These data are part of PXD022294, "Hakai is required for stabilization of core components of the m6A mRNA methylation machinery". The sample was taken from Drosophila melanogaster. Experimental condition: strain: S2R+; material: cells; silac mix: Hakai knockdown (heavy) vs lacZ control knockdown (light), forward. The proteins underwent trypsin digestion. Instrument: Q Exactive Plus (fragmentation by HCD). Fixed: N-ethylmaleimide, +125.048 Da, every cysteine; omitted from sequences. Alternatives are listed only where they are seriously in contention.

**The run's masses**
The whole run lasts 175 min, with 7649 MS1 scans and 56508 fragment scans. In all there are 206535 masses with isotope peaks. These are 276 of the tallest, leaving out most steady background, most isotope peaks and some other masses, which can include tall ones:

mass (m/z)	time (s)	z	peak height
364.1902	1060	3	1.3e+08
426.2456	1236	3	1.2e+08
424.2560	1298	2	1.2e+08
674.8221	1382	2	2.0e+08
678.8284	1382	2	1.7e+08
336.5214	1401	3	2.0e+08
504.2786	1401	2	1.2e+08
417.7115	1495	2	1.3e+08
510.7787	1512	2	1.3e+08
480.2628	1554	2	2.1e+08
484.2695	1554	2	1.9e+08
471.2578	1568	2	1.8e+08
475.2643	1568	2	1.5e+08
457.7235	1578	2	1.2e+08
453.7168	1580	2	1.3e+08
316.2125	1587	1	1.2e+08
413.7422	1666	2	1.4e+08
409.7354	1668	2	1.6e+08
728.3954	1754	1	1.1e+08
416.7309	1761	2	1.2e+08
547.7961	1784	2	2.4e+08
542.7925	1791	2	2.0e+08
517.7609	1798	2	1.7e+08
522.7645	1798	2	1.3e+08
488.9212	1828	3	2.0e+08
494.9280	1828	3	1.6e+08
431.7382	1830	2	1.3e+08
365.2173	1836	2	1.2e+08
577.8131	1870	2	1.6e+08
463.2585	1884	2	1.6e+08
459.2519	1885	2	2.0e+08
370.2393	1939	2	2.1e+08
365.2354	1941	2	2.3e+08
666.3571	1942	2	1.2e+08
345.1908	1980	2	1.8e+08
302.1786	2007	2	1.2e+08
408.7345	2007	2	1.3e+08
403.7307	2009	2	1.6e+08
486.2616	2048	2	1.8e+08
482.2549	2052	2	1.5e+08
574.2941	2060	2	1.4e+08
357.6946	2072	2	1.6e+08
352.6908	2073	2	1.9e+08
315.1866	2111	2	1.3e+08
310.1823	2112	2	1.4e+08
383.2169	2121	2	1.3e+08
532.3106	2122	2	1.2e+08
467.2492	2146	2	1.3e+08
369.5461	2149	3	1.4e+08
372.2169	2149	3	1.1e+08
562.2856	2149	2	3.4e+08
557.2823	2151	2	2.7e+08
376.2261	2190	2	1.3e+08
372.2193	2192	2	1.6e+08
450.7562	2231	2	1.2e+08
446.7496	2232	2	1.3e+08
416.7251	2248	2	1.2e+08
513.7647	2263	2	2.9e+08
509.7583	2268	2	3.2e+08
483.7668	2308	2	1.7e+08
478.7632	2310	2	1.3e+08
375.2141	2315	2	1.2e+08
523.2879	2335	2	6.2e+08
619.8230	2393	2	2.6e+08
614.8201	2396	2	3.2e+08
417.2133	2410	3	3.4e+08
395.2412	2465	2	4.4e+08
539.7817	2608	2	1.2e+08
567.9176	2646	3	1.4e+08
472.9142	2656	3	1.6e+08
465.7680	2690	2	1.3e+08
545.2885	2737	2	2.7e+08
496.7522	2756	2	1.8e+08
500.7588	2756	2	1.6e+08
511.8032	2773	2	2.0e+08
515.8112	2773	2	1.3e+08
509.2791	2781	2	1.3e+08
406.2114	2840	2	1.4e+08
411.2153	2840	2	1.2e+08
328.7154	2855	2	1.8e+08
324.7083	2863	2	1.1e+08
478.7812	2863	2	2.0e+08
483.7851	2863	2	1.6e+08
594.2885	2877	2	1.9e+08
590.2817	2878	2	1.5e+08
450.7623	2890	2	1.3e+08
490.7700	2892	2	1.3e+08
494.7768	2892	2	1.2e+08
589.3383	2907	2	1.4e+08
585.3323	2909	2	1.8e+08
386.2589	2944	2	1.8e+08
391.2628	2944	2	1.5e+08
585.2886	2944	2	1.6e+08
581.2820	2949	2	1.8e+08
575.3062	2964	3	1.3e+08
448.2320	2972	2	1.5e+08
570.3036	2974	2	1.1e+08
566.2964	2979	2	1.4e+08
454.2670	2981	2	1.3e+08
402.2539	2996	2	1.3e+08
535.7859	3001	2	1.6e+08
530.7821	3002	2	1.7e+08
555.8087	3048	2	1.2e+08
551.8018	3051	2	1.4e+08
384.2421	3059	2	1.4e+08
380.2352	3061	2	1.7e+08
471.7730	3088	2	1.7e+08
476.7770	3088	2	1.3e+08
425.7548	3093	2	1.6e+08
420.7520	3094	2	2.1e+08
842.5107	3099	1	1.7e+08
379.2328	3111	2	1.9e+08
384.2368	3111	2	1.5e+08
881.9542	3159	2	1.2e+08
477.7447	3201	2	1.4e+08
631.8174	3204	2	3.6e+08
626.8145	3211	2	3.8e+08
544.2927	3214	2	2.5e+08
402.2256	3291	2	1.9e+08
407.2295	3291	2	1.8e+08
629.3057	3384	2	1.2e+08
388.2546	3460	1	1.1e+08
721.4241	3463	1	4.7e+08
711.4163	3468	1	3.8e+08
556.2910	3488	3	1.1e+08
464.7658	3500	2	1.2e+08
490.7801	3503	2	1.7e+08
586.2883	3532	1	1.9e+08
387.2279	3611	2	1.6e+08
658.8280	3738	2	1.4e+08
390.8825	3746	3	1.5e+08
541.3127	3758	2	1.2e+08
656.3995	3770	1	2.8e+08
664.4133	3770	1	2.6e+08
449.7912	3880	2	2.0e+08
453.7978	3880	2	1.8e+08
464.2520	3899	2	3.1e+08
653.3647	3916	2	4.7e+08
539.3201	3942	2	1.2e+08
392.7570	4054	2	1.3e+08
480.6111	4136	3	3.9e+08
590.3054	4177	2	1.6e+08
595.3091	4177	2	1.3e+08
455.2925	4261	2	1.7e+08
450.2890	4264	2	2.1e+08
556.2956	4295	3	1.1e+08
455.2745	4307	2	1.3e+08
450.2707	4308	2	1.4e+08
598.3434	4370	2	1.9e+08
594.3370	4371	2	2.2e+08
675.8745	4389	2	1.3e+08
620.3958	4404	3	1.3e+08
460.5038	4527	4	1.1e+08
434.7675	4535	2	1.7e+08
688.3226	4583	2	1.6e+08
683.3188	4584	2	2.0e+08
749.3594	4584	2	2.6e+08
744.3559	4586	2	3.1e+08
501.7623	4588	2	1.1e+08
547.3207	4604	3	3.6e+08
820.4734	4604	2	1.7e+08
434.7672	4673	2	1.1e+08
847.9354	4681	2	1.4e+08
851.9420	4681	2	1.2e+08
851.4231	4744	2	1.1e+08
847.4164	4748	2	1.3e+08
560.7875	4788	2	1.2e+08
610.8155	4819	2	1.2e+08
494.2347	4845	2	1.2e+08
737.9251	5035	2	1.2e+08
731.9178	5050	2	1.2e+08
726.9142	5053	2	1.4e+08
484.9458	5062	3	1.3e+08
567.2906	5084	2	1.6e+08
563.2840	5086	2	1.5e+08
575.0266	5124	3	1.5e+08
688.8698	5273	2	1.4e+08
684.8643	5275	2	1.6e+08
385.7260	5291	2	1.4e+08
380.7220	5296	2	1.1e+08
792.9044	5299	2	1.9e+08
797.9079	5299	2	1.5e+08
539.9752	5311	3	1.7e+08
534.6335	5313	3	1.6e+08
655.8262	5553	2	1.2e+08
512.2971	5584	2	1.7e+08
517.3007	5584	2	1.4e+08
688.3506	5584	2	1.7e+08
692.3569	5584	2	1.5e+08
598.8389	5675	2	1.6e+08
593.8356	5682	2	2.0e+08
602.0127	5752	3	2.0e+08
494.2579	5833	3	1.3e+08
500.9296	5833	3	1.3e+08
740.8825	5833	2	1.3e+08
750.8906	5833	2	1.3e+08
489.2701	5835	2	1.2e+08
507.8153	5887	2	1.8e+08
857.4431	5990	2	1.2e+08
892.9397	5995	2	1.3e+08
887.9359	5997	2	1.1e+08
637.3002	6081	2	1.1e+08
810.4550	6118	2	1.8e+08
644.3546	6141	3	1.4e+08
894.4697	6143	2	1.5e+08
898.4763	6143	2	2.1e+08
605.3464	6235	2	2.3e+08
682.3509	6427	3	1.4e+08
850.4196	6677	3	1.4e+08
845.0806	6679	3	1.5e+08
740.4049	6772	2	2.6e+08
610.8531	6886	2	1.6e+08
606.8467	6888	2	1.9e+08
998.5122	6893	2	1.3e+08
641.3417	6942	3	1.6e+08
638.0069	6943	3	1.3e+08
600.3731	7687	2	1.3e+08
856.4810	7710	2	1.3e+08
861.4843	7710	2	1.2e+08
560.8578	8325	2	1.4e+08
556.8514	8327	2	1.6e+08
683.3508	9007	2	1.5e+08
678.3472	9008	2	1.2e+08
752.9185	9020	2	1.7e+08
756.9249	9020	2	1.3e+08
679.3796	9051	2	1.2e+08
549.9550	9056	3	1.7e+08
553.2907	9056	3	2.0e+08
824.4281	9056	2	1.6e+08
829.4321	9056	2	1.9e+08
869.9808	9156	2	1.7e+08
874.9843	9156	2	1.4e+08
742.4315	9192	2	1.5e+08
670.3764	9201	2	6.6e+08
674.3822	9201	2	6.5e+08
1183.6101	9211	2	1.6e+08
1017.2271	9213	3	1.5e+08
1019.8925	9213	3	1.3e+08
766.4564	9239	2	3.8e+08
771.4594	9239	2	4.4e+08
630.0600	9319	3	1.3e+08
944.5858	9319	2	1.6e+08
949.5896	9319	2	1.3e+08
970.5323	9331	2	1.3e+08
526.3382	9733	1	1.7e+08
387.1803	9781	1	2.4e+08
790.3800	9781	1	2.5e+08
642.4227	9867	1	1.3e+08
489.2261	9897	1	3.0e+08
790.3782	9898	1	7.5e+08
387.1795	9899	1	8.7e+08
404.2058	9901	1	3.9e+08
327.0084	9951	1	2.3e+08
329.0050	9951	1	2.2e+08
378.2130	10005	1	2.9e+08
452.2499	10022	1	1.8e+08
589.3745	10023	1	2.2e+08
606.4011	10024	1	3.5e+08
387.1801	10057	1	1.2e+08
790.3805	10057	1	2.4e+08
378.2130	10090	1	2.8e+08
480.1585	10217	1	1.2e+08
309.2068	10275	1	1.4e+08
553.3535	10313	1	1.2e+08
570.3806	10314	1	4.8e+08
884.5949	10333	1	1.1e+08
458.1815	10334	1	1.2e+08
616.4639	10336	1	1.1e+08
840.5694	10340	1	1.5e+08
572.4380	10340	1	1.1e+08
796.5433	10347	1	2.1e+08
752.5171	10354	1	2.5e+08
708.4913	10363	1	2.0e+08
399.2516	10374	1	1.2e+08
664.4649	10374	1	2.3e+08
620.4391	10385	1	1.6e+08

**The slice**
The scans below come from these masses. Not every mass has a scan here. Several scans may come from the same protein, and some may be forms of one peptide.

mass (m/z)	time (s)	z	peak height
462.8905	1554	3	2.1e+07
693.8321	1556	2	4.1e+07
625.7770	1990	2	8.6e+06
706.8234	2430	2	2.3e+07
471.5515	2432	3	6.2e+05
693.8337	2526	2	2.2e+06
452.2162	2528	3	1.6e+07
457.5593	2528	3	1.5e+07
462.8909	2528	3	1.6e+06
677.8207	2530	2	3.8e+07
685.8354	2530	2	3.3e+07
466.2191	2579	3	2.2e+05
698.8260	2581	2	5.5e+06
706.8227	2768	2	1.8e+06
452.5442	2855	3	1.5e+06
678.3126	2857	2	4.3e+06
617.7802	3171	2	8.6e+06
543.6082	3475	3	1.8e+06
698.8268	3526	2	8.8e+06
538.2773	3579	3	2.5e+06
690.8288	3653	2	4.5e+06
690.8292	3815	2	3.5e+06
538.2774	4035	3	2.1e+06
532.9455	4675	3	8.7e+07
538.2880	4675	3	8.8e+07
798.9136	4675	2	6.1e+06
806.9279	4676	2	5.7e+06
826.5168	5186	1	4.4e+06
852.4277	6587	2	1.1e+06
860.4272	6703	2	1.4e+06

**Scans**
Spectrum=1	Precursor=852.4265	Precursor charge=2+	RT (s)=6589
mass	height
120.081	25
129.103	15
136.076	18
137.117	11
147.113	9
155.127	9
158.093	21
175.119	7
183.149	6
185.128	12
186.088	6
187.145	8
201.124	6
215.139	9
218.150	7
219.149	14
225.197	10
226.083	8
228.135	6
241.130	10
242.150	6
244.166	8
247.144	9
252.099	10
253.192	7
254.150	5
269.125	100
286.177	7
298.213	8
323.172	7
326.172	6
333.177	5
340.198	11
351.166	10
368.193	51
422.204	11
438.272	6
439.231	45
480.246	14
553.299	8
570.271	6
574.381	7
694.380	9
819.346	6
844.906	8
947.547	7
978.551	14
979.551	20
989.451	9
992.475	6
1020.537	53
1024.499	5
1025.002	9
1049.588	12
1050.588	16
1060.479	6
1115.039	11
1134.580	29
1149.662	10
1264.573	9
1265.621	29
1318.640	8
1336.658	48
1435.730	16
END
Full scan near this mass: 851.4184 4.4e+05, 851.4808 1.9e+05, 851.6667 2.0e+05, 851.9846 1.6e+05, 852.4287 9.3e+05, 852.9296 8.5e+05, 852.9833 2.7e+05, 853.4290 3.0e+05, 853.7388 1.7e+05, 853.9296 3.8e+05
Shortlist:
- [Delta:H(2)C(2)]-NQVAMNPTQTIFDAK (0.85)
Source protein: Heat shock 70 kDa protein cognate 4 (Hsc70-4, P11147)
Assignments:
mz,ion
269.125,b2
1020.537,y9
368.193,b3
1336.658,y12
439.231,b4
1265.621,y11
1134.580,y10
120.081,Imm-F
1435.730,y13
129.103,y1-H2O
480.246,y4
340.198,a3
422.204,b4-NH3
241.130,a2
351.166,b3-NH3
252.099,b2-NH3
215.139,internal-TI
147.113,y1
694.380,y6
1318.640,y12-H2O
187.145,internal-TI-CO
218.150,y2
201.124,y2-NH3
570.271,b5
228.135,internal-QV
333.177,y3

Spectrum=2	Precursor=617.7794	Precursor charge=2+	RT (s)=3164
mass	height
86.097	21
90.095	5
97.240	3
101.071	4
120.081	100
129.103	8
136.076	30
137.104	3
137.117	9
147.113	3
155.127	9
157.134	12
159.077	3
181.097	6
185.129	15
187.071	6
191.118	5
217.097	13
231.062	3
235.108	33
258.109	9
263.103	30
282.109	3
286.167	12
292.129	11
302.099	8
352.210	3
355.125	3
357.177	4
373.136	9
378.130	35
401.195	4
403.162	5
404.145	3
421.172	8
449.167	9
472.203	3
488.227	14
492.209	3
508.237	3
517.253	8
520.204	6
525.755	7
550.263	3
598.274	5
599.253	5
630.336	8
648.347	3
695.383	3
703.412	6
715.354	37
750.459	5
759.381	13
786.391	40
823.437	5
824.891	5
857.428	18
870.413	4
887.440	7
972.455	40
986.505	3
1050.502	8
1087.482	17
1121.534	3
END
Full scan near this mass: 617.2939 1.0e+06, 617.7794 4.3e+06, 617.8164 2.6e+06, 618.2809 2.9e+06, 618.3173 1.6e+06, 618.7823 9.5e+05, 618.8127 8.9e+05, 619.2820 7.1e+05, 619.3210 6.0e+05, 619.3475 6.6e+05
Shortlist:
- FDDAAVQSDMK[Label:13C(6)15N(2)] (0.99)
Source protein: Heat shock 70 kDa protein cognate 4 (Hsc70-4, P11147)
Assignments:
mz,ion
120.081,Imm-F
786.391,y7
972.455,y9
715.354,y6
378.130,b3
235.108,a2
263.103,b2
857.428,y8
1087.482,y10
488.227,y4
286.167,y2
155.127,y1
137.117,y1-H2O
373.136,internal-DDAA
449.167,b4
258.109,internal-DAA
302.099,internal-DDA
421.172,a4
520.204,b5
187.071,internal-DA
598.274,y5-H2O
599.253,y5-NH3
101.071,Imm-Q
401.195,y3
357.177,internal-DAAV
492.209,a5
159.077,internal-DA-CO
231.062,internal-DD

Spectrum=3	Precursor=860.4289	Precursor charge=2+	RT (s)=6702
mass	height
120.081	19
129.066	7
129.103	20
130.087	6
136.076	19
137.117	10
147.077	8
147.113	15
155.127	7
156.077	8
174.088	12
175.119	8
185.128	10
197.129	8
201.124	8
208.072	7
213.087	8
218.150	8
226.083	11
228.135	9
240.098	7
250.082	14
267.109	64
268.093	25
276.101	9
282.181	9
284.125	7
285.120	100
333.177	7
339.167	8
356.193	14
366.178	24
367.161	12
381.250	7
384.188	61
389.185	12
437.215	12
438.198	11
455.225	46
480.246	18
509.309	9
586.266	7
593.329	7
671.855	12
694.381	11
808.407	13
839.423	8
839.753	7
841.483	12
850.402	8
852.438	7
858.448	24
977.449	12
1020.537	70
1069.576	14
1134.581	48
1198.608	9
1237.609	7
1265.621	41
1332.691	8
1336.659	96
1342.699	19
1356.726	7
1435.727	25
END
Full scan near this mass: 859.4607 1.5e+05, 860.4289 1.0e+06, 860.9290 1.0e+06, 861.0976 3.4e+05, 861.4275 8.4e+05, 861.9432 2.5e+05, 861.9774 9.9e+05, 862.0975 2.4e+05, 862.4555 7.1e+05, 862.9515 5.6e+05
Shortlist: unidentified

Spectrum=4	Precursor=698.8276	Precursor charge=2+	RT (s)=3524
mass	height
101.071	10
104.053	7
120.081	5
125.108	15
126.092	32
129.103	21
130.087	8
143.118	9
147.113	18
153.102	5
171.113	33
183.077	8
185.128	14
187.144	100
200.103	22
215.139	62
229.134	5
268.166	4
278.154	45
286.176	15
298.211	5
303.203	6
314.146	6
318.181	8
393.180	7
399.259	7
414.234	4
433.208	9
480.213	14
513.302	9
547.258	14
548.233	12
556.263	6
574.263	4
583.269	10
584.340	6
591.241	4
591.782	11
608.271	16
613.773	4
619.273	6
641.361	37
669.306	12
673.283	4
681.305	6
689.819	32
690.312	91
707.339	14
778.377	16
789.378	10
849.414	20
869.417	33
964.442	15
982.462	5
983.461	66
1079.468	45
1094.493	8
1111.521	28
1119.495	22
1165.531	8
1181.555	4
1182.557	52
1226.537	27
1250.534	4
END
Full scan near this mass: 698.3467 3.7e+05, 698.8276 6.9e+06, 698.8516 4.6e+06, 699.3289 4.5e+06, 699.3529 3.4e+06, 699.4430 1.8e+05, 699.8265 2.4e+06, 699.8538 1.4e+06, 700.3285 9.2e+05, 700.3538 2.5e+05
Shortlist:
- [Acetyl]-KFDDAAVQSDMK (0.90)
Source protein: Heat shock 70 kDa protein cognate 4 (Hsc70-4, P11147)
Assignments:
mz,ion
690.312,b6
278.154,y2
1079.468,y10
171.113,b1
689.819,precursor-H2O²⁺
1226.537,y11
1119.495,b10
129.103,y1-H2O
849.414,y8
147.113,y1
778.377,y7
608.271,y5
964.442,y9
480.213,y4
707.339,y6
548.233,b4
789.378,b7
101.071,Imm-Q
143.118,a1
433.208,b3
318.181,b2
130.087,y1-NH3
393.180,y3
104.053,Imm-M
619.273,b5
120.081,Imm-F
1250.534,b11
673.283,b6-NH3
613.773,y11²⁺
591.241,y5-NH3

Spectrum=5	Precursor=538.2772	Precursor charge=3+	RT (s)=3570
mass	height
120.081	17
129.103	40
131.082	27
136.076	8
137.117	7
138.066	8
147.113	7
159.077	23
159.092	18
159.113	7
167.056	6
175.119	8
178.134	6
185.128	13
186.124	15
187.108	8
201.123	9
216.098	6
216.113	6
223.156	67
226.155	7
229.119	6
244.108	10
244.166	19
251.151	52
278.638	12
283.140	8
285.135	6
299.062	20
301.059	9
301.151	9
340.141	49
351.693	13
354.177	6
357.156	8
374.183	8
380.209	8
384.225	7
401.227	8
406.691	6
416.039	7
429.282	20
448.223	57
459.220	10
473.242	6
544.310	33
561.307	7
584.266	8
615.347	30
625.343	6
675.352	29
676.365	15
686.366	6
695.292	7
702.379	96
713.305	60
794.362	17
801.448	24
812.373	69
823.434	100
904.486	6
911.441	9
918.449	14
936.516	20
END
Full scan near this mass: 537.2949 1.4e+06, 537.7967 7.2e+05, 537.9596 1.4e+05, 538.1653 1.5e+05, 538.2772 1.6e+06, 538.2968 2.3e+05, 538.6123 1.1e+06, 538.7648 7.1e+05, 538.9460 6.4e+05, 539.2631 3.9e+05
Shortlist:
- HW[Oxidation]PFEVVSADGKPK (0.75)
Source protein: Heat shock 70 kDa protein cognate 4 (Hsc70-4, P11147), if the peptide is right
Assignments:
mz,ion
702.379,y7
812.373,b6
713.305,b5
340.141,b2
129.103,y1-H2O
544.310,y5
615.347,y6
131.082,internal-SA-CO
801.448,y8
159.077,internal-SA
429.282,y4
244.166,y2
159.092,Imm-W
794.362,b6-H2O
120.081,Imm-F
186.124,internal-GK
351.693,y7²⁺
201.123,internal-EV-CO
911.441,b7
301.151,internal-DGK
357.156,b5²⁺
401.227,y8²⁺
187.108,internal-VS
584.266,b4
147.113,y1
159.113,internal-VS-CO
226.155,y2-H2O
695.292,b5-H2O
406.691,b6²⁺
473.242,internal-PFEV
229.119,internal-EV

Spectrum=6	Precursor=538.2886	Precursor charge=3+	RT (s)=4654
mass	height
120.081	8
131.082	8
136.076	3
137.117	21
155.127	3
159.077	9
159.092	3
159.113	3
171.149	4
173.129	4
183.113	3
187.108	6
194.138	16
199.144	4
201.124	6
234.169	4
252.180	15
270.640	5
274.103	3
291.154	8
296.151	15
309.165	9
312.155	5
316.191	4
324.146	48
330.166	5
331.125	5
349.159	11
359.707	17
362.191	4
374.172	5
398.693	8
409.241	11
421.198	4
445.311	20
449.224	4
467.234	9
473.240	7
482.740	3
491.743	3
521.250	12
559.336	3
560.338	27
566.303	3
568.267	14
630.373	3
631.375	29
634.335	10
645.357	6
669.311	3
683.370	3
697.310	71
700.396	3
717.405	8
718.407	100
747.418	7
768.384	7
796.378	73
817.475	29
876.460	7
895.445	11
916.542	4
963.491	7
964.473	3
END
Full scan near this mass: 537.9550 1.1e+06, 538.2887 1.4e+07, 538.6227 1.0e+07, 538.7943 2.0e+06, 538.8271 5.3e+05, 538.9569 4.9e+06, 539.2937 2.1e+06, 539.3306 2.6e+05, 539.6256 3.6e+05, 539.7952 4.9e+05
Shortlist:
- HWPFEVVSADGK[Label:13C(6)15N(2)]PK[Label:13C(6)15N(2)] (0.99)
Source protein: Heat shock 70 kDa protein cognate 4 (Hsc70-4, P11147)
Assignments:
mz,ion
718.407,y7
796.378,b6
697.310,b5
324.146,b2
631.375,y6
817.475,y8
560.338,y5
137.117,y1-H2O
445.311,y4
359.707,y7²⁺
194.138,internal-GK[Label:13C(6)15N(2)]
296.151,a2
252.180,y2
568.267,b4
409.241,y8²⁺
349.159,b5²⁺
895.445,b7
309.165,internal-DGK[Label:13C(6)15N(2)]
159.077,internal-SA
131.082,internal-SA-CO
120.081,Imm-F
398.693,b6²⁺
768.384,a6
473.240,internal-PFEV
645.357,y12²⁺
187.108,internal-VS
374.172,internal-PFE
331.125,internal-SADG
916.542,y9
171.149,internal-VV-CO
316.191,y6²⁺
421.198,b3
234.169,y2-H2O
199.144,internal-VV
700.396,y7-H2O
274.103,internal-SAD
159.113,internal-VS-CO
491.743,b8²⁺
669.311,a5
964.473,b8-H2O
159.092,Imm-W
155.127,y1
482.740,b8-H2O²⁺

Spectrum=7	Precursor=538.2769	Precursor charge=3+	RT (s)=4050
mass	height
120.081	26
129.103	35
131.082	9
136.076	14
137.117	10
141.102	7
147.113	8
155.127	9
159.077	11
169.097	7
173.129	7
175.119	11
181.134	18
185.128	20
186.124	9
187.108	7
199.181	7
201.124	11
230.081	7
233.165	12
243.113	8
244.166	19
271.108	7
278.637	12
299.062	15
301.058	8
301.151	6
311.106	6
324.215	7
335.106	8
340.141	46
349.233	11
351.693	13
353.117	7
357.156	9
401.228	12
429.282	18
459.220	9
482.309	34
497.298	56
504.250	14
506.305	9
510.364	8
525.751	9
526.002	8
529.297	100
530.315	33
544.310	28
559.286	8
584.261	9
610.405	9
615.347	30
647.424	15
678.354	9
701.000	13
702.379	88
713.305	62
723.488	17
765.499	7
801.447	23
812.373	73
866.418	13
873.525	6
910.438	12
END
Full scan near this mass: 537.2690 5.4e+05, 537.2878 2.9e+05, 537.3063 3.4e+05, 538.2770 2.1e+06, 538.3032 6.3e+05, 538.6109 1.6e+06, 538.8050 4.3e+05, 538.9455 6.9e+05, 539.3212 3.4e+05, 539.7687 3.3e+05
Shortlist:
- HW[Oxidation]PFEVVSADGKPK (0.75)
Source protein: Heat shock 70 kDa protein cognate 4 (Hsc70-4, P11147), if the peptide is right
Assignments:
mz,ion
702.379,y7
812.373,b6
713.305,b5
340.141,b2
129.103,y1-H2O
615.347,y6
544.310,y5
120.081,Imm-F
801.447,y8
244.166,y2
429.282,y4
351.693,y7²⁺
401.228,y8²⁺
584.261,b4
357.156,b5²⁺
147.113,y1
301.151,internal-DGK

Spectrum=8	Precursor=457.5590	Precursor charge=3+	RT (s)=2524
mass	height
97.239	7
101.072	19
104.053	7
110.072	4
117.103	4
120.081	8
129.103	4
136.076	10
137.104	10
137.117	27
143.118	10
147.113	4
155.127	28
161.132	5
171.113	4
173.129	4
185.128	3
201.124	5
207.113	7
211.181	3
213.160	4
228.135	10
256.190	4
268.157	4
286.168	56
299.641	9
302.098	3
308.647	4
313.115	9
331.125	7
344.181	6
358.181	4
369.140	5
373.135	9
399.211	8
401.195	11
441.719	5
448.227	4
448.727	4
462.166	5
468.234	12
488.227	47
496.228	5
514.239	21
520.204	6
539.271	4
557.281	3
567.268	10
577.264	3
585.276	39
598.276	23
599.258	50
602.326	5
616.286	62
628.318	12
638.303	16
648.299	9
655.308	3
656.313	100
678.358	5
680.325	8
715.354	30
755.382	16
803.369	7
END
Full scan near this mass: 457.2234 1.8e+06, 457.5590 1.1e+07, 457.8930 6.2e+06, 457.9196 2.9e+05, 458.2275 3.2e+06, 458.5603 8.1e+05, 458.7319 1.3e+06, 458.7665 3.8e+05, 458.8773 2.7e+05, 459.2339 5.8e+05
Against scan 2, this peptide measures about 136.11 Da heavier. Recurring here: that scan's y1, y2, y3, y4 and y6. Moved by the same mass: scan 2's b2 to 399.211 (b3 here), b3 to 514.239 (b4 here), b4 to 585.276 (b5 here), b5 to 656.313 (b6 here).
Shortlist:
- K[Label:13C(6)15N(2)]FDDAAVQSDMK[Label:13C(6)15N(2)] (0.99)
Source protein: Heat shock 70 kDa protein cognate 4 (Hsc70-4, P11147)
Assignments:
mz,ion
656.313,b6
616.286,y5
286.168,y2
599.258,y5-NH3
488.227,y4
585.276,b5
715.354,y6
155.127,y1
137.117,y1-H2O
598.276,y5-H2O
514.239,b4
101.072,Imm-Q
638.303,b6-H2O
755.382,b7
628.318,a6
401.195,y3
567.268,b5-H2O
143.118,internal-AV-CO
228.135,internal-VQ
373.135,internal-DDAA
313.115,internal-QSD-H2O
299.641,y5-H2O²⁺
399.211,b3
120.081,Imm-F
331.125,internal-QSD
104.053,Imm-M
462.166,internal-QSDM
496.228,b4-H2O
358.181,y6²⁺
268.157,y2-H2O
308.647,y5²⁺
171.113,internal-AV
256.190,a2
302.098,internal-DDA
557.281,a5

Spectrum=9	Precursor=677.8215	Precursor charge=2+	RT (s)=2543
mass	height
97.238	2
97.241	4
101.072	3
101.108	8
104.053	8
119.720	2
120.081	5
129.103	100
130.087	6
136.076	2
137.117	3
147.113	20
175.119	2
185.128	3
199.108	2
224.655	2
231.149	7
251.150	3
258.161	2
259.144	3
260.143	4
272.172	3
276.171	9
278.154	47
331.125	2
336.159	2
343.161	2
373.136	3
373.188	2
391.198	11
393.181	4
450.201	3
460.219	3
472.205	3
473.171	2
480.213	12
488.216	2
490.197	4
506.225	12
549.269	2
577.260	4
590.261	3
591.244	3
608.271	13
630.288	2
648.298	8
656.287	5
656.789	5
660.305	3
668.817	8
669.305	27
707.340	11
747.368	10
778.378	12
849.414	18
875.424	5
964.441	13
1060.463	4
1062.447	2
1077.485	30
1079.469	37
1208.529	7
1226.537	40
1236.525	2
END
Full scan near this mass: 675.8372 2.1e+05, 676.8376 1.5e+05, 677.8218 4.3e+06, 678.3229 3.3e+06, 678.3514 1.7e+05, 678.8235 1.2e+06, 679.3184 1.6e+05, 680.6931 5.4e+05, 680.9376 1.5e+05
Against scan 4, this peptide measures about 42.01 Da lighter. The peaks in common include that scan's y4, y5, y6, y7, y8, y9, y10 and y11. Shifted by that mass: that scan's b2 to 276.171, b3 to 391.198, b4 to 506.225, b5 to 577.260, b6 to 648.298.
Shortlist:
- KFDDAAVQSDMK (0.99)
Source protein: Heat shock 70 kDa protein cognate 4 (Hsc70-4, P11147)
Assignments:
mz,ion
129.103,y1-H2O
278.154,y2
1226.537,y11
1079.469,y10
1077.485,b10
669.305,precursor-NH3²⁺
147.113,y1
849.414,y8
608.271,y5
964.441,y9
506.225,b4
778.378,y7
480.213,y4
391.198,b3
707.340,y6
747.368,b7
276.171,b2
104.053,Imm-M
668.817,precursor-H2O²⁺
101.108,a1
648.298,b6
1208.529,b11
130.087,y1-NH3
120.081,Imm-F
875.424,b8
577.260,b5
393.181,y3
260.143,y2-H2O
1060.463,b10-NH3
259.144,b2-NH3
373.136,internal-DDAA
101.072,Imm-Q
591.244,y5-NH3
590.261,y5-H2O
488.216,b4-H2O
549.269,a5
331.125,internal-QSD
630.288,b6-H2O
258.161,b2-H2O
373.188,b3-H2O
1062.447,y10-NH3

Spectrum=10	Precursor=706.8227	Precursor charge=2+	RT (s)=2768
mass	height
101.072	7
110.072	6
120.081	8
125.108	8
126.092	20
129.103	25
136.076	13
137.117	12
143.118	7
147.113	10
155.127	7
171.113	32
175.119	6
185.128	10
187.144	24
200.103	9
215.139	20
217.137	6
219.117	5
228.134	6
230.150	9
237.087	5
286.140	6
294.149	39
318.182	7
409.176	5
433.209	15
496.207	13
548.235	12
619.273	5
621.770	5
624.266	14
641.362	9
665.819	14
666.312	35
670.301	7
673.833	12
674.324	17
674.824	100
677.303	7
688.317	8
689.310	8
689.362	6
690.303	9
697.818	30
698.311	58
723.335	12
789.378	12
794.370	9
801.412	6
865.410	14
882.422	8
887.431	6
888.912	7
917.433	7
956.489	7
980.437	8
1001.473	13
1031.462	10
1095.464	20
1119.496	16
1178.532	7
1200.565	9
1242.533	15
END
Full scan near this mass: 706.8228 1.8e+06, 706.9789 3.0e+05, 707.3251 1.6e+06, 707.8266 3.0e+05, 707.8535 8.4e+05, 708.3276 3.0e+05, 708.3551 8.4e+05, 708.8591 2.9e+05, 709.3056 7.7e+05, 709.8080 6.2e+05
Against scan 4, this peptide measures about 15.99 Da heavier. Recurring here: that scan's b2, b3, b4, b5, b6, b7, b10 and y1. Moved by the same mass: scan 4's y2 to 294.149, y3 to 409.176, y4 to 496.207, y5 to 624.266, y6 to 723.335.
Shortlist:
- [Acetyl]-KFDDAAVQSDM[Oxidation]K (0.90)
Source protein: Heat shock 70 kDa protein cognate 4 (Hsc70-4, P11147)
Assignments:
mz,ion
674.824,precursor-CH4SO²⁺
698.311,precursor-NH3²⁺
294.149,y2
171.113,b1
697.818,precursor-H2O²⁺
129.103,y1-H2O
1095.464,y10
1119.496,b10
433.209,b3
1242.533,y11
865.410,y8
624.266,y5
496.207,y4
723.335,y6
548.235,b4
789.378,b7
147.113,y1
1031.462,y10-CH4SO
690.303,b6
794.370,y7
230.150,y2-CH4SO
980.437,y9
120.081,Imm-F
1178.532,y11-CH4SO
101.072,Imm-Q
143.118,a1
917.433,b8
318.182,b2
228.134,internal-VQ
801.412,y8-CH4SO
409.176,y3
619.273,b5
621.770,y11²⁺

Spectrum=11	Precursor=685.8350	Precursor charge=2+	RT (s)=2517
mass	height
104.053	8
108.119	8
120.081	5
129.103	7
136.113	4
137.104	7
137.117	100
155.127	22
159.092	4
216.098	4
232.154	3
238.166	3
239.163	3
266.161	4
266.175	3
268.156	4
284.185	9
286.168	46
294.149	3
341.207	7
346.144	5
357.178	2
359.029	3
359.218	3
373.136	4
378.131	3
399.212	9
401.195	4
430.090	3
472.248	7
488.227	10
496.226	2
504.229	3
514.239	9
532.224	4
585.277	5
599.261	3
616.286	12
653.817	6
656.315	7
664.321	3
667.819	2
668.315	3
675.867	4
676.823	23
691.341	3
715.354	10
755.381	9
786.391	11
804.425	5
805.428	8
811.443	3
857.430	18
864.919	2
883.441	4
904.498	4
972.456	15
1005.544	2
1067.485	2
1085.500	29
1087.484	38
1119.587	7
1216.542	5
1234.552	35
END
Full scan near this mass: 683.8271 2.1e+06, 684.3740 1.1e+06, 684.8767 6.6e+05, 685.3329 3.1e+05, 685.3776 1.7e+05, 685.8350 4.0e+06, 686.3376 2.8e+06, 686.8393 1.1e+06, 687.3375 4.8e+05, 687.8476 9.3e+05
The same neutral mass as scan 8, at another charge and at about the same time. The peaks in common include scan 8's b6, b7, y1, y2, y3, y4, y5 and y6.
Shortlist:
- K[Label:13C(6)15N(2)]FDDAAVQSDMK[Label:13C(6)15N(2)] (0.99)
Source protein: Heat shock 70 kDa protein cognate 4 (Hsc70-4, P11147)
Assignments:
mz,ion
137.117,y1-H2O
286.168,y2
1087.484,y10
1234.552,y11
1085.500,b10
676.823,precursor-H2O²⁺
155.127,y1
857.430,y8
972.456,y9
616.286,y5
786.391,y7
715.354,y6
488.227,y4
399.212,b3
514.239,b4
755.381,b7
284.185,b2
104.053,Imm-M
656.315,b6
1216.542,b11
120.081,Imm-F
585.277,b5
373.136,internal-DDAA
883.441,b8
216.098,internal-QS
401.195,y3
268.156,y2-H2O
599.261,y5-NH3
266.175,b2-H2O
378.131,internal-FDD
357.178,internal-DAAV
1067.485,b10-H2O
496.226,b4-H2O

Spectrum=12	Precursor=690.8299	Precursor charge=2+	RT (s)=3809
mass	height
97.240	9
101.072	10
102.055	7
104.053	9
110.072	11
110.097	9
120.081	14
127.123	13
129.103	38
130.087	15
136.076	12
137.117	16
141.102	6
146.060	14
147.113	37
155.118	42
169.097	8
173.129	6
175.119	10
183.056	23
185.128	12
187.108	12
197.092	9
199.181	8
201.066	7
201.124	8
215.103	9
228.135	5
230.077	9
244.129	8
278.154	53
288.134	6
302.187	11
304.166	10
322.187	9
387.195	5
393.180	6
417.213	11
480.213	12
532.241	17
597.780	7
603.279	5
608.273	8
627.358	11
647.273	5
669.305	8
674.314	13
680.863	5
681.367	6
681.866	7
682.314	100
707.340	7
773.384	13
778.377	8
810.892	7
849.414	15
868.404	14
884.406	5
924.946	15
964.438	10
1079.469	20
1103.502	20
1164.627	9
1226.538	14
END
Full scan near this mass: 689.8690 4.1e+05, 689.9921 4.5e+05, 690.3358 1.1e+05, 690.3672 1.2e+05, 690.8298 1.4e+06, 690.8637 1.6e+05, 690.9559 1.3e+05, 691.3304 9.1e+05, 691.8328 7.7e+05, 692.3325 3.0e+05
Against scan 9, the neutral mass is about 26.02 Da heavier. The peaks in common include scan 9's y4, y5, y6, y7, y8, y9, y10 and y11. Shifted by that mass: scan 9's b2 to 302.187, b3 to 417.213, b4 to 532.241, b5 to 603.279, b6 to 674.314.
Shortlist:
- [Delta:H(2)C(2)]-KFDDAAVQSDMK (0.90)
Source protein: Heat shock 70 kDa protein cognate 4 (Hsc70-4, P11147)
Assignments:
mz,ion
682.314,precursor-NH3²⁺
278.154,y2
155.118,b1
129.103,y1-H2O
147.113,y1
1103.502,b10
1079.469,y10
532.241,b4
130.087,y1-NH3
849.414,y8
120.081,Imm-F
1226.538,y11
127.123,a1
773.384,b7
674.314,b6
480.213,y4
302.187,b2
417.213,b3
101.072,Imm-Q
964.438,y9
104.053,Imm-M
608.273,y5
778.377,y7
707.340,y6
393.180,y3
603.279,b5
387.195,b7²⁺
228.135,internal-VQ

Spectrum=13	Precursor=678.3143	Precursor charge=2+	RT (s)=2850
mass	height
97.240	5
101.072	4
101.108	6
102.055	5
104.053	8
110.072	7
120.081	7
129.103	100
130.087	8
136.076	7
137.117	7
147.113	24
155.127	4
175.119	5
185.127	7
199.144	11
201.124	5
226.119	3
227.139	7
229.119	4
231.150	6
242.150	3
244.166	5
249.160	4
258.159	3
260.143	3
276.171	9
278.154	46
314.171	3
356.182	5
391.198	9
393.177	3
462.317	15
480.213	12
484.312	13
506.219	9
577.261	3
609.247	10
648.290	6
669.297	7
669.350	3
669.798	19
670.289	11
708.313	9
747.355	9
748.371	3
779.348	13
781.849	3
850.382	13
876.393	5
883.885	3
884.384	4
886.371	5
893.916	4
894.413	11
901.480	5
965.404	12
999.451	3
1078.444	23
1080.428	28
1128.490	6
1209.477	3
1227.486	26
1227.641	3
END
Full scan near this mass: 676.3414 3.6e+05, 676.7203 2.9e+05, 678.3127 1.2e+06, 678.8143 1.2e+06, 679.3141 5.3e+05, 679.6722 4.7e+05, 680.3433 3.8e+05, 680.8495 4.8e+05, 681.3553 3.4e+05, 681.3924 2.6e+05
Against scan 9, this peptide measures about 0.99 Da heavier. Recurring here: that scan's b4, b5, b6, b7, y1, y2, y3 and y4. Moved by the same mass: scan 9's b8 to 876.393, y5 to 609.247, y6 to 708.313, y7 to 779.348, y8 to 850.382.
Shortlist:
- KFDDAAVQ[Deamidated]SDMK (0.99)
Source protein: Heat shock 70 kDa protein cognate 4 (Hsc70-4, P11147)
Assignments:
mz,ion
129.103,y1-H2O
278.154,y2
1080.428,y10
1227.486,y11
147.113,y1
1078.444,b10
669.798,precursor-NH3²⁺
779.348,y7
850.382,y8
965.404,y9
480.213,y4
609.247,y5
708.313,y6
747.355,b7
506.219,b4
276.171,b2
391.198,b3
104.053,Imm-M
130.087,y1-NH3
120.081,Imm-F
669.297,precursor-H2O²⁺
648.290,b6
101.108,a1
876.393,b8
242.150,internal-AAV
1209.477,b11
577.261,b5
393.177,y3
258.159,b2-H2O

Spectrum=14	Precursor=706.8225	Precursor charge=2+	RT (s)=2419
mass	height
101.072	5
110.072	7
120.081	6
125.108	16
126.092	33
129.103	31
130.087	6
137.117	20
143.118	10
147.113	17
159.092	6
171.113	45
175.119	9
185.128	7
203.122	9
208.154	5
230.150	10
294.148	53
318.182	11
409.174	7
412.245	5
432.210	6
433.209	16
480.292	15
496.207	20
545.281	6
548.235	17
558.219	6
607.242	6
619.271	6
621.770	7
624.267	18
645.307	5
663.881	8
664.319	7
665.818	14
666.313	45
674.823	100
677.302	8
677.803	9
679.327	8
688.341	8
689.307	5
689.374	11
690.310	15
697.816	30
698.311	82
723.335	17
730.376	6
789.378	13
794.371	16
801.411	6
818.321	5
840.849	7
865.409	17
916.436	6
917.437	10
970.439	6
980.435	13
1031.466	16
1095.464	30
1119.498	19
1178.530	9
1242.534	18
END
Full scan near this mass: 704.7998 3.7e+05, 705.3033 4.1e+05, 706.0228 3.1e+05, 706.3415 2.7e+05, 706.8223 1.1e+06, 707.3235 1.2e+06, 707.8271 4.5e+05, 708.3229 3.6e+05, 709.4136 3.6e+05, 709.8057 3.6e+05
The same precursor as scan 10, but 6 min earlier. Shared peaks include scan 10's y5, y6, y7, y8, y9, y10, y11 and y11²⁺.
Shortlist:
- [Acetyl]-KFDDAAVQSDM[Oxidation]K (0.90)
Source protein: Heat shock 70 kDa protein cognate 4 (Hsc70-4, P11147)
Assignments:
mz,ion
674.823,precursor-CH4SO²⁺
698.311,precursor-NH3²⁺
294.148,y2
171.113,b1
129.103,y1-H2O
697.816,precursor-H2O²⁺
1095.464,y10
496.207,y4
1119.498,b10
1242.534,y11
624.267,y5
147.113,y1
865.409,y8
723.335,y6
548.235,b4
1031.466,y10-CH4SO
794.371,y7
433.209,b3
690.310,b6
980.435,y9
789.378,b7
318.182,b2
230.150,y2-CH4SO
917.437,b8
143.118,a1
1178.530,y11-CH4SO
409.174,y3
621.770,y11²⁺
607.242,y5-NH3
619.271,b5
130.087,y1-NH3
916.436,y9-CH4SO
801.411,y8-CH4SO
730.376,y7-CH4SO
432.210,y4-CH4SO
120.081,Imm-F
101.072,Imm-Q

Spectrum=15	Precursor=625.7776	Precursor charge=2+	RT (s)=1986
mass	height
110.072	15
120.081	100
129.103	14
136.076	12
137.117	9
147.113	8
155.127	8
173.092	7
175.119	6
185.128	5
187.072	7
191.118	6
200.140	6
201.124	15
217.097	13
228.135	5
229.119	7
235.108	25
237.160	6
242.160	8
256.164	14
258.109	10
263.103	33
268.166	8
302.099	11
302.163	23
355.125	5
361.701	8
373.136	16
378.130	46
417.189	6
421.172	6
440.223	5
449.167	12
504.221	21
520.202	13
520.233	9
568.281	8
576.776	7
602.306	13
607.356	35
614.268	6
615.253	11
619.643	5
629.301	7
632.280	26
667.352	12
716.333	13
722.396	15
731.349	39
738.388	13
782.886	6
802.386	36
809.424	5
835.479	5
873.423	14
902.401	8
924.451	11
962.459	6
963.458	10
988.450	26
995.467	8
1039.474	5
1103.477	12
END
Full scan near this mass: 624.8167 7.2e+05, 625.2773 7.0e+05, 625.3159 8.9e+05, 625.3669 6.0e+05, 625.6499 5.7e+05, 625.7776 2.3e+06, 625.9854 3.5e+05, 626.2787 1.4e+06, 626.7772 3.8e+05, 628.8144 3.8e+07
Relative to scan 2, this peptide measures about 16.00 Da heavier. Recurring here: that scan's b2, b3, b4, b5 and y1. Shifted by that mass: that scan's y2 to 302.163, y3 to 417.189, y4 to 504.221, y6 to 731.349, y7 to 802.386.
Shortlist:
- FDDAAVQSDM[Oxidation]K[Label:13C(6)15N(2)] (0.99)
Source protein: Heat shock 70 kDa protein cognate 4 (Hsc70-4, P11147)
Assignments:
mz,ion
120.081,Imm-F
378.130,b3
731.349,y6
802.386,y7
263.103,b2
988.450,y9
632.280,y5
235.108,a2
302.163,y2
504.221,y4
373.136,internal-DDAA
873.423,y8
738.388,y7-CH4SO
520.202,b5
449.167,b4
667.352,y6-CH4SO
1103.477,y10
302.099,internal-DDA
924.451,y9-CH4SO
615.253,y5-NH3
258.109,internal-DAA
137.117,y1-H2O
568.281,y5-CH4SO
155.127,y1
187.072,internal-DA
614.268,y5-H2O
421.172,a4
200.140,internal-VQ-CO
417.189,y3
1039.474,y10-CH4SO
440.223,y4-CH4SO
809.424,y8-CH4SO
228.135,internal-VQ

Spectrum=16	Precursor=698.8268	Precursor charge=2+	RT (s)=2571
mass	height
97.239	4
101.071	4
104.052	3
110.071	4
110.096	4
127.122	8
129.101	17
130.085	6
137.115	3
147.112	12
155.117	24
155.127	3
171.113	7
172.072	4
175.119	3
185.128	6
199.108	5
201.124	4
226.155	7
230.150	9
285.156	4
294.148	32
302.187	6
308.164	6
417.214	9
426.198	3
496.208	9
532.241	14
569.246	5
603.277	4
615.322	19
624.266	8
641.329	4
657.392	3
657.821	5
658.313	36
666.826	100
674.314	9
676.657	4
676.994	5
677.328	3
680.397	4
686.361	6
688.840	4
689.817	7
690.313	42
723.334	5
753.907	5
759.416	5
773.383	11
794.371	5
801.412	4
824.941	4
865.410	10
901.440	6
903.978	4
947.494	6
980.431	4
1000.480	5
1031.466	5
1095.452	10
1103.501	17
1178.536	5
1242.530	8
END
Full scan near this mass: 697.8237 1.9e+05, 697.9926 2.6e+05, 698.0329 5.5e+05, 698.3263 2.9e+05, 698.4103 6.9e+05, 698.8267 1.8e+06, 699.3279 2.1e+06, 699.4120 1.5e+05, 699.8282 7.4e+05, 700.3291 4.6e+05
Compared with scan 12, this peptide measures about 15.99 Da heavier. Recurring here: that scan's b2, b3, b4, b5, b6, b7, b10 and y1. Shifted by that mass: that scan's y2 to 294.148, y4 to 496.208, y5 to 624.266, y6 to 723.334, y7 to 794.371.
Shortlist:
- [Delta:H(2)C(2)]-KFDDAAVQSDM[Oxidation]K (0.90)
Source protein: Heat shock 70 kDa protein cognate 4 (Hsc70-4, P11147)
Assignments:
mz,ion
666.826,precursor-CH4SO²⁺
690.313,precursor-NH3²⁺
294.148,y2
155.117,b1
129.101,y1-H2O
1103.501,b10
532.241,b4
147.112,y1
773.383,b7
865.410,y8
674.314,b6
496.208,y4
417.214,b3
230.150,y2-CH4SO
127.122,a1
1242.530,y11
624.266,y5
689.817,precursor-H2O²⁺
171.113,internal-AV
901.440,b8
302.187,b2
130.085,y1-NH3
723.334,y6
794.371,y7
1031.466,y10-CH4SO
1178.536,y11-CH4SO
603.277,b5
980.431,y9
285.156,b2-NH3
101.071,Imm-Q
801.412,y8-CH4SO
104.052,Imm-M

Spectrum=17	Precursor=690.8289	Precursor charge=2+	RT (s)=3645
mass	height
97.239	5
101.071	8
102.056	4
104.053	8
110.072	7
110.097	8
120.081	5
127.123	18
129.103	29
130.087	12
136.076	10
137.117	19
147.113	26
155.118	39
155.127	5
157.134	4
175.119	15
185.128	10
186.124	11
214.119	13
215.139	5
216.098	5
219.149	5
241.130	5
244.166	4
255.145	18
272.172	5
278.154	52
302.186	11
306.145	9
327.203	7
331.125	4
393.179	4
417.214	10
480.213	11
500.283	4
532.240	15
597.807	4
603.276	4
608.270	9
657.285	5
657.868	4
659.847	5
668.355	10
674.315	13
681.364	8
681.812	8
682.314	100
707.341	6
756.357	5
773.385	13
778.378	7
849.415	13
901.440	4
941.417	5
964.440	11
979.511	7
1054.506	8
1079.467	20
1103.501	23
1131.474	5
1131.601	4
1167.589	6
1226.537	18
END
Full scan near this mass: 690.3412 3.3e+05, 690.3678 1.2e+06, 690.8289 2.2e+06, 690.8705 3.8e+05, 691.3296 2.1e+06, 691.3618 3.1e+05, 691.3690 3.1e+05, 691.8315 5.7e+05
Same precursor as scan 12, but 3 min earlier. Recurring here: scan 12's y4, y5, y6, y7, y8, y9, y10 and y11.
Shortlist:
- [Delta:H(2)C(2)]-KFDDAAVQSDMK (0.90)
Source protein: Heat shock 70 kDa protein cognate 4 (Hsc70-4, P11147)
Assignments:
mz,ion
682.314,precursor-NH3²⁺
278.154,y2
155.118,b1
129.103,y1-H2O
147.113,y1
1103.501,b10
1079.467,y10
1226.537,y11
127.123,a1
532.240,b4
849.415,y8
773.385,b7
674.315,b6
130.087,y1-NH3
302.186,b2
964.440,y9
480.213,y4
417.214,b3
608.270,y5
101.071,Imm-Q
104.053,Imm-M
778.378,y7
707.341,y6
120.081,Imm-F
756.357,b7-NH3
216.098,internal-QS
657.285,b6-NH3
901.440,b8
603.276,b5
331.125,internal-QSD
393.179,y3

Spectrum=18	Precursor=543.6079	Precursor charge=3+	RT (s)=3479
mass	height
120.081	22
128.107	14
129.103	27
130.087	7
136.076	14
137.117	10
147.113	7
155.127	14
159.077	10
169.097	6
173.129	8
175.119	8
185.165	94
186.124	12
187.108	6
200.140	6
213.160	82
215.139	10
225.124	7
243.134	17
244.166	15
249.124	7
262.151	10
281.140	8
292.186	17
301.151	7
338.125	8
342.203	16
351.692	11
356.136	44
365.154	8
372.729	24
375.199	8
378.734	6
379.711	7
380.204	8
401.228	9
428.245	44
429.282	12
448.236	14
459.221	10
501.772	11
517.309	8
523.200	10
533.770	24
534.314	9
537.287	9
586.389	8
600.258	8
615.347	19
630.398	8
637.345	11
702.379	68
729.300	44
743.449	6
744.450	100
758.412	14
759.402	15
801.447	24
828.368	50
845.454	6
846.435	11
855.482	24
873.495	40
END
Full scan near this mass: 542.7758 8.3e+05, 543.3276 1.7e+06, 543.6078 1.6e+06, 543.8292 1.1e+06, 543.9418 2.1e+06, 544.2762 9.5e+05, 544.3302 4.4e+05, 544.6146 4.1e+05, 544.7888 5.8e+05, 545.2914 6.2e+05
Shortlist:
- HW[Dioxidation]PFEVVSADGKPK (0.90)
Source protein: Heat shock 70 kDa protein cognate 4 (Hsc70-4, P11147)
Assignments:
mz,ion
702.379,y7
828.368,b6
729.300,b5
356.136,b2
129.103,y1-H2O
801.447,y8
120.081,Imm-F
615.347,y6
244.166,y2
429.282,y4
351.692,y7²⁺
637.345,y12²⁺
401.228,y8²⁺
365.154,b5²⁺
600.258,b4
338.125,b2-H2O
301.151,internal-DGK
130.087,y1-NH3
147.113,y1

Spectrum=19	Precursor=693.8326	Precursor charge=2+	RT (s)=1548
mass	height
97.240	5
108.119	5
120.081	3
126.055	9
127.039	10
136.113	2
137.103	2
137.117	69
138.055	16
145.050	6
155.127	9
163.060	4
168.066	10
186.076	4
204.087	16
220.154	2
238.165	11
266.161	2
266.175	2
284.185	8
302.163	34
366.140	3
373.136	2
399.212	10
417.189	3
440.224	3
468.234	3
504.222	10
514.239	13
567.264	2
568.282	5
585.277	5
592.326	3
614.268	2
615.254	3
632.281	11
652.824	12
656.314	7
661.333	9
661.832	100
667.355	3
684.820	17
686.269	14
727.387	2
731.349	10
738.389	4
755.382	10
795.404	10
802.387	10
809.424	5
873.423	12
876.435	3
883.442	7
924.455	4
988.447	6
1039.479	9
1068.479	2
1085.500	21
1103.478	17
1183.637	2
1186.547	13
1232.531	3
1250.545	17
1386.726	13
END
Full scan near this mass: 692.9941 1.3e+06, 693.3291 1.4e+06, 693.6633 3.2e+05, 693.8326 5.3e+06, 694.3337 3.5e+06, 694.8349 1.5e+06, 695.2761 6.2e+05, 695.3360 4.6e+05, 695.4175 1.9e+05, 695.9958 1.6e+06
Compared with scan 11, this peptide measures about 16.00 Da heavier. Recurring here: that scan's b3, b4, b5, b6, b7, b8, b10 and y1. Shifted by that mass: that scan's b11 to 1232.531, y2 to 302.163, y3 to 417.189, y4 to 504.222, y5 to 632.281.
Shortlist:
- K[Label:13C(6)15N(2)]FDDAAVQSDM[Oxidation]K[Label:13C(6)15N(2)] (0.99)
Source protein: Heat shock 70 kDa protein cognate 4 (Hsc70-4, P11147)
Assignments:
mz,ion
661.832,precursor-CH4SO²⁺
137.117,y1-H2O
302.163,y2
1085.500,b10
1250.545,y11
684.820,precursor-H2O²⁺
1103.478,y10
514.239,b4
1186.547,y11-CH4SO
873.423,y8
238.165,y2-CH4SO
632.281,y5
731.349,y6
755.382,b7
399.212,b3
504.222,y4
802.387,y7
1039.479,y10-CH4SO
155.127,y1
284.185,b2
656.314,b6
883.442,b8
988.447,y9
585.277,b5
809.424,y8-CH4SO
568.282,y5-CH4SO
738.389,y7-CH4SO
924.455,y9-CH4SO
417.189,y3
615.254,y5-NH3
667.355,y6-CH4SO
440.224,y4-CH4SO
1232.531,b11
120.081,Imm-F
266.175,b2-H2O
727.387,a7
614.268,y5-H2O
1068.479,b10-NH3
567.264,b5-H2O
373.136,internal-DDAA

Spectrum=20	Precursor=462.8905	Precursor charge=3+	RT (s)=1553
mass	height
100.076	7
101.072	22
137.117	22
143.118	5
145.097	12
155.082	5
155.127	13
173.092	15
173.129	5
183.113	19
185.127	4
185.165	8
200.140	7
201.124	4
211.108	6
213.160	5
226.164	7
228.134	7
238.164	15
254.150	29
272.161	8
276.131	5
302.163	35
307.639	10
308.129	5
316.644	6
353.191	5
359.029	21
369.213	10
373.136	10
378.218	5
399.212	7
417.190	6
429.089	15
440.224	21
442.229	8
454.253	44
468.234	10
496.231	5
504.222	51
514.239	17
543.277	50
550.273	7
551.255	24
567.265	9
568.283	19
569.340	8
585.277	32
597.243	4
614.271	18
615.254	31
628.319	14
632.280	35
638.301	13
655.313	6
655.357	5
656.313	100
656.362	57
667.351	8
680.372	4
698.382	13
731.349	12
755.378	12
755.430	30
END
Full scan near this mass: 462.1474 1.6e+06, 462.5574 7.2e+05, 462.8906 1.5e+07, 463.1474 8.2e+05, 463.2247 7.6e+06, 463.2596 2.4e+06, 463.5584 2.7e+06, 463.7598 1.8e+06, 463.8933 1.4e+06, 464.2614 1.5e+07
The same neutral mass as scan 19, in a different charge state and at about the same time. Shared peaks include that scan's b6, b7, y1, y2, y3, y4, y5 and y6.
Shortlist:
- K[Label:13C(6)15N(2)]FDDAAVQSDM[Oxidation]K[Label:13C(6)15N(2)] (0.99)
Source protein: Heat shock 70 kDa protein cognate 4 (Hsc70-4, P11147)
Assignments:
mz,ion
656.313,b6
504.222,y4
302.163,y2
632.280,y5
585.277,b5
615.254,y5-NH3
137.117,y1-H2O
101.072,Imm-Q
440.224,y4-CH4SO
568.283,y5-CH4SO
614.271,y5-H2O
514.239,b4
238.164,y2-CH4SO
628.319,a6
638.301,b6-H2O
155.127,y1
755.378,b7
731.349,y6
307.639,y5-H2O²⁺
373.136,internal-DDAA
567.265,b5-H2O
667.351,y6-CH4SO
442.229,b8²⁺
228.134,internal-VQ
399.212,b3
200.140,internal-VQ-CO
417.190,y3
316.644,y5²⁺
496.231,b4-H2O
308.129,y5-NH3²⁺
353.191,y3-CH4SO

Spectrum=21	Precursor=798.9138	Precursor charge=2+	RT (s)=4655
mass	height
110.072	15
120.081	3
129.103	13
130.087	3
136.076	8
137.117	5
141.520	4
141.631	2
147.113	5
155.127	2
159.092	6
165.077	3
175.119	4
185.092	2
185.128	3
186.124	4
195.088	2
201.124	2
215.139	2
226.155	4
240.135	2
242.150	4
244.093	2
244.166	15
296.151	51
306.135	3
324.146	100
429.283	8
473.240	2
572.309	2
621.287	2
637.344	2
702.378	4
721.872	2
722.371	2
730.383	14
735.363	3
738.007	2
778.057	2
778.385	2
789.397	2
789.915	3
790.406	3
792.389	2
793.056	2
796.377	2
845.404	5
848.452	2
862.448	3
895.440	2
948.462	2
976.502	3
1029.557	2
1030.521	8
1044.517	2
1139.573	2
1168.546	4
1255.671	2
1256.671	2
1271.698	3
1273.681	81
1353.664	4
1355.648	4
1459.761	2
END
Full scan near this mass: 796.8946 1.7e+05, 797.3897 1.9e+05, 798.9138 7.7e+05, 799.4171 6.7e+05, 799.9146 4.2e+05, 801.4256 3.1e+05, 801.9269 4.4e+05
Compared with scan 6, the neutral mass is about 16.03 Da lighter. Shared peaks include scan 6's b2, b6 and b7. Shifted by that mass, divided by the ion's charge: that scan's y4 to 429.283, y7 to 702.378, y12²⁺ to 637.344.
Shortlist:
- HWPFEVVSADGKPK (0.99)
Source protein: Heat shock 70 kDa protein cognate 4 (Hsc70-4, P11147)
Assignments:
mz,ion
324.146,b2
1273.681,y12
296.151,a2
244.166,y2
110.072,Imm-H
730.383,y13²⁺
129.103,y1-H2O
429.283,y4
159.092,Imm-W
147.113,y1
1168.546,b10
1353.664,b12
226.155,y2-H2O
186.124,internal-GK
702.378,y7
120.081,Imm-F
789.915,precursor-H2O²⁺
130.087,y1-NH3
306.135,b2-H2O
790.406,precursor-NH3²⁺
637.344,y12²⁺
796.377,b6
1459.761,y13
572.309,internal-PFEVV
1029.557,y10
1256.671,y12-H2O iso1
473.240,internal-PFEV
244.093,internal-ADG
1255.671,y12-H2O
722.371,y13-NH3²⁺ iso1
895.440,b7
721.872,y13-NH3²⁺

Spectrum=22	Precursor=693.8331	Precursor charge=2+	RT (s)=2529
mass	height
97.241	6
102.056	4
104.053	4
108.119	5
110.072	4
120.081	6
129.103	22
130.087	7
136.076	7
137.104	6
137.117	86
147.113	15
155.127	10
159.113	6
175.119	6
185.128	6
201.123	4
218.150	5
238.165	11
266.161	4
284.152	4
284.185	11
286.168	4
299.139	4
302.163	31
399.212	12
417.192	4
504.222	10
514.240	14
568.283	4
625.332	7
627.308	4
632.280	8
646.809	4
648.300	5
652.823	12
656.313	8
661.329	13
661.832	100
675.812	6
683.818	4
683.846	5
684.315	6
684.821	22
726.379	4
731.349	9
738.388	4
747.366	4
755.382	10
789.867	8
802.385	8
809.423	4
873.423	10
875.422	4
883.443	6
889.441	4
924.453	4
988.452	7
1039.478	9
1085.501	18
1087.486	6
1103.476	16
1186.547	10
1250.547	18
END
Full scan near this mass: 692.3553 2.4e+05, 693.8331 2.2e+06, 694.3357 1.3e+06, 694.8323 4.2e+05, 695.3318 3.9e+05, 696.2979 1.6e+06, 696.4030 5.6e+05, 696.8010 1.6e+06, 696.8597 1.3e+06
The same precursor as scan 19, but 16 min later. Recurring here: scan 19's y4, y5, y6, y7, y8, y9, y10 and y11.
Shortlist:
- K[Label:13C(6)15N(2)]FDDAAVQSDM[Oxidation]K[Label:13C(6)15N(2)] (0.99)
Source protein: Heat shock 70 kDa protein cognate 4 (Hsc70-4, P11147)
Assignments:
mz,ion
661.832,precursor-CH4SO²⁺
137.117,y1-H2O
302.163,y2
684.821,precursor-H2O²⁺
1250.547,y11
1085.501,b10
1103.476,y10
514.240,b4
399.212,b3
284.185,b2
238.165,y2-CH4SO
1186.547,y11-CH4SO
755.382,b7
504.222,y4
155.127,y1
873.423,y8
1039.478,y10-CH4SO
731.349,y6
656.313,b6
632.280,y5
802.385,y7
988.452,y9
883.443,b8
120.081,Imm-F
417.192,y3
738.388,y7-CH4SO
924.453,y9-CH4SO
104.053,Imm-M
568.283,y5-CH4SO
809.423,y8-CH4SO
284.152,y2-H2O

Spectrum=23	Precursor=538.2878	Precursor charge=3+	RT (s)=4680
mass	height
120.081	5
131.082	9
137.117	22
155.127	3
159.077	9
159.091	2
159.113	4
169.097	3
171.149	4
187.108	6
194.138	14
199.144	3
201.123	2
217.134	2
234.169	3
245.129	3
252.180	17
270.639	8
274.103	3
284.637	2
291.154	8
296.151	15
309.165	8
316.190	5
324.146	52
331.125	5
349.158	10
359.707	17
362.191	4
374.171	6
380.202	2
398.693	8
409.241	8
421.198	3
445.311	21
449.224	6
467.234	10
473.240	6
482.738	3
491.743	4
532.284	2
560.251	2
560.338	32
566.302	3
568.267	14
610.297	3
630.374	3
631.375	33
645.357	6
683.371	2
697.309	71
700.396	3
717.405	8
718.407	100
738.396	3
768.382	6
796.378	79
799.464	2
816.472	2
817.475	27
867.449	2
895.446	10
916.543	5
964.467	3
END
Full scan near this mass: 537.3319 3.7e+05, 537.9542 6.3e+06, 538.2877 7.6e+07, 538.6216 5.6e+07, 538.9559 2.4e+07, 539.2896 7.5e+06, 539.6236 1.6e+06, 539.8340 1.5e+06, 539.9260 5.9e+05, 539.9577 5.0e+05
The same precursor as scan 6 and at about the same time. Recurring here: that scan's y6, y6²⁺, y7, y7²⁺, y8, y8²⁺, y9 and y12²⁺.
Shortlist:
- HWPFEVVSADGK[Label:13C(6)15N(2)]PK[Label:13C(6)15N(2)] (0.99)
Source protein: Heat shock 70 kDa protein cognate 4 (Hsc70-4, P11147)
Assignments:
mz,ion
718.407,y7
796.378,b6
697.309,b5
324.146,b2
631.375,y6
560.338,y5
817.475,y8
137.117,y1-H2O
445.311,y4
252.180,y2
359.707,y7²⁺
296.151,a2
194.138,internal-GK[Label:13C(6)15N(2)]
568.267,b4
349.158,b5²⁺
895.446,b7
159.077,internal-SA
131.082,internal-SA-CO
409.241,y8²⁺
309.165,internal-DGK[Label:13C(6)15N(2)]
398.693,b6²⁺
645.357,y12²⁺
768.382,a6
187.108,internal-VS
473.240,internal-PFEV
374.171,internal-PFE
916.543,y9
316.190,y6²⁺
331.125,internal-SADG
120.081,Imm-F
171.149,internal-VV-CO
159.113,internal-VS-CO
491.743,b8²⁺
199.144,internal-VV
700.396,y7-H2O
482.738,b8-H2O²⁺
964.467,b8-H2O
155.127,y1
234.169,y2-H2O
245.129,internal-PF
421.198,b3
274.103,internal-SAD
169.097,internal-VS-H2O
738.396,y13²⁺
159.091,Imm-W
380.202,internal-ADGK[Label:13C(6)15N(2)]
532.284,precursor-H2O³⁺
799.464,y8-H2O
217.134,internal-PF-CO
560.251,internal-WPFE
284.637,b4²⁺
867.449,a7

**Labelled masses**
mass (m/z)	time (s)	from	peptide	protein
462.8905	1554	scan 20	K[Label:13C(6)15N(2)]FDDAAVQSDM[Oxidation]K[Label:13C(6)15N(2)]	Hsc70-4
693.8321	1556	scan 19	K[Label:13C(6)15N(2)]FDDAAVQSDM[Oxidation]K[Label:13C(6)15N(2)]	Hsc70-4
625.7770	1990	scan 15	FDDAAVQSDM[Oxidation]K[Label:13C(6)15N(2)]	Hsc70-4
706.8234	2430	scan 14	[Acetyl]-KFDDAAVQSDM[Oxidation]K	Hsc70-4
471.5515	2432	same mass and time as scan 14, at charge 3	[Acetyl]-KFDDAAVQSDM[Oxidation]K	Hsc70-4
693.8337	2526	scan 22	K[Label:13C(6)15N(2)]FDDAAVQSDM[Oxidation]K[Label:13C(6)15N(2)]	Hsc70-4
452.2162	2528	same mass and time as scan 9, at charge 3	KFDDAAVQSDMK	Hsc70-4
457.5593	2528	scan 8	K[Label:13C(6)15N(2)]FDDAAVQSDMK[Label:13C(6)15N(2)]	Hsc70-4
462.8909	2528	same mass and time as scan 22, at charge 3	K[Label:13C(6)15N(2)]FDDAAVQSDM[Oxidation]K[Label:13C(6)15N(2)]	Hsc70-4
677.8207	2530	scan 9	KFDDAAVQSDMK	Hsc70-4
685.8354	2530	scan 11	K[Label:13C(6)15N(2)]FDDAAVQSDMK[Label:13C(6)15N(2)]	Hsc70-4
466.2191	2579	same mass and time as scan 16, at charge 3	[Delta:H(2)C(2)]-KFDDAAVQSDM[Oxidation]K	Hsc70-4
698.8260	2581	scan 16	[Delta:H(2)C(2)]-KFDDAAVQSDM[Oxidation]K	Hsc70-4
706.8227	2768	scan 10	[Acetyl]-KFDDAAVQSDM[Oxidation]K	Hsc70-4
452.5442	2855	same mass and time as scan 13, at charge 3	KFDDAAVQ[Deamidated]SDMK	Hsc70-4
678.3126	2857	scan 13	KFDDAAVQ[Deamidated]SDMK	Hsc70-4
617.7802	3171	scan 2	FDDAAVQSDMK[Label:13C(6)15N(2)]	Hsc70-4
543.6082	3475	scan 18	HW[Dioxidation]PFEVVSADGKPK	Hsc70-4
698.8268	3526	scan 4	[Acetyl]-KFDDAAVQSDMK	Hsc70-4
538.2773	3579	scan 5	HW[Oxidation]PFEVVSADGKPK (uncertain)	Hsc70-4, if the peptide is right
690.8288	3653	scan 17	[Delta:H(2)C(2)]-KFDDAAVQSDMK	Hsc70-4
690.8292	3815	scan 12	[Delta:H(2)C(2)]-KFDDAAVQSDMK	Hsc70-4
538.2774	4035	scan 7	HW[Oxidation]PFEVVSADGKPK (uncertain)	Hsc70-4, if the peptide is right
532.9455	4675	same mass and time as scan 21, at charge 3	HWPFEVVSADGKPK	Hsc70-4
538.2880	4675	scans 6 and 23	HWPFEVVSADGK[Label:13C(6)15N(2)]PK[Label:13C(6)15N(2)]	Hsc70-4
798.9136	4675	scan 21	HWPFEVVSADGKPK	Hsc70-4
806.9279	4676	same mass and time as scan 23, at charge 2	HWPFEVVSADGK[Label:13C(6)15N(2)]PK[Label:13C(6)15N(2)]	Hsc70-4
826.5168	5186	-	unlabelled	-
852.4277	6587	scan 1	[Delta:H(2)C(2)]-NQVAMNPTQTIFDAK	Hsc70-4
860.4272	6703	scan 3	unlabelled	-

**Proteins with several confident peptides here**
- Scans 1, 2, 4, 6, 8, 9, 10, 11, 12, 13, 14, 15, 16, 17, 18, 19, 20, 21, 22 and 23: 4 peptides of Heat shock 70 kDa protein cognate 4 (Hsc70-4, P11147). These scans cover residues 57-71 and 77-102 of its 651 residues. Scans 5 and 7 may belong here too.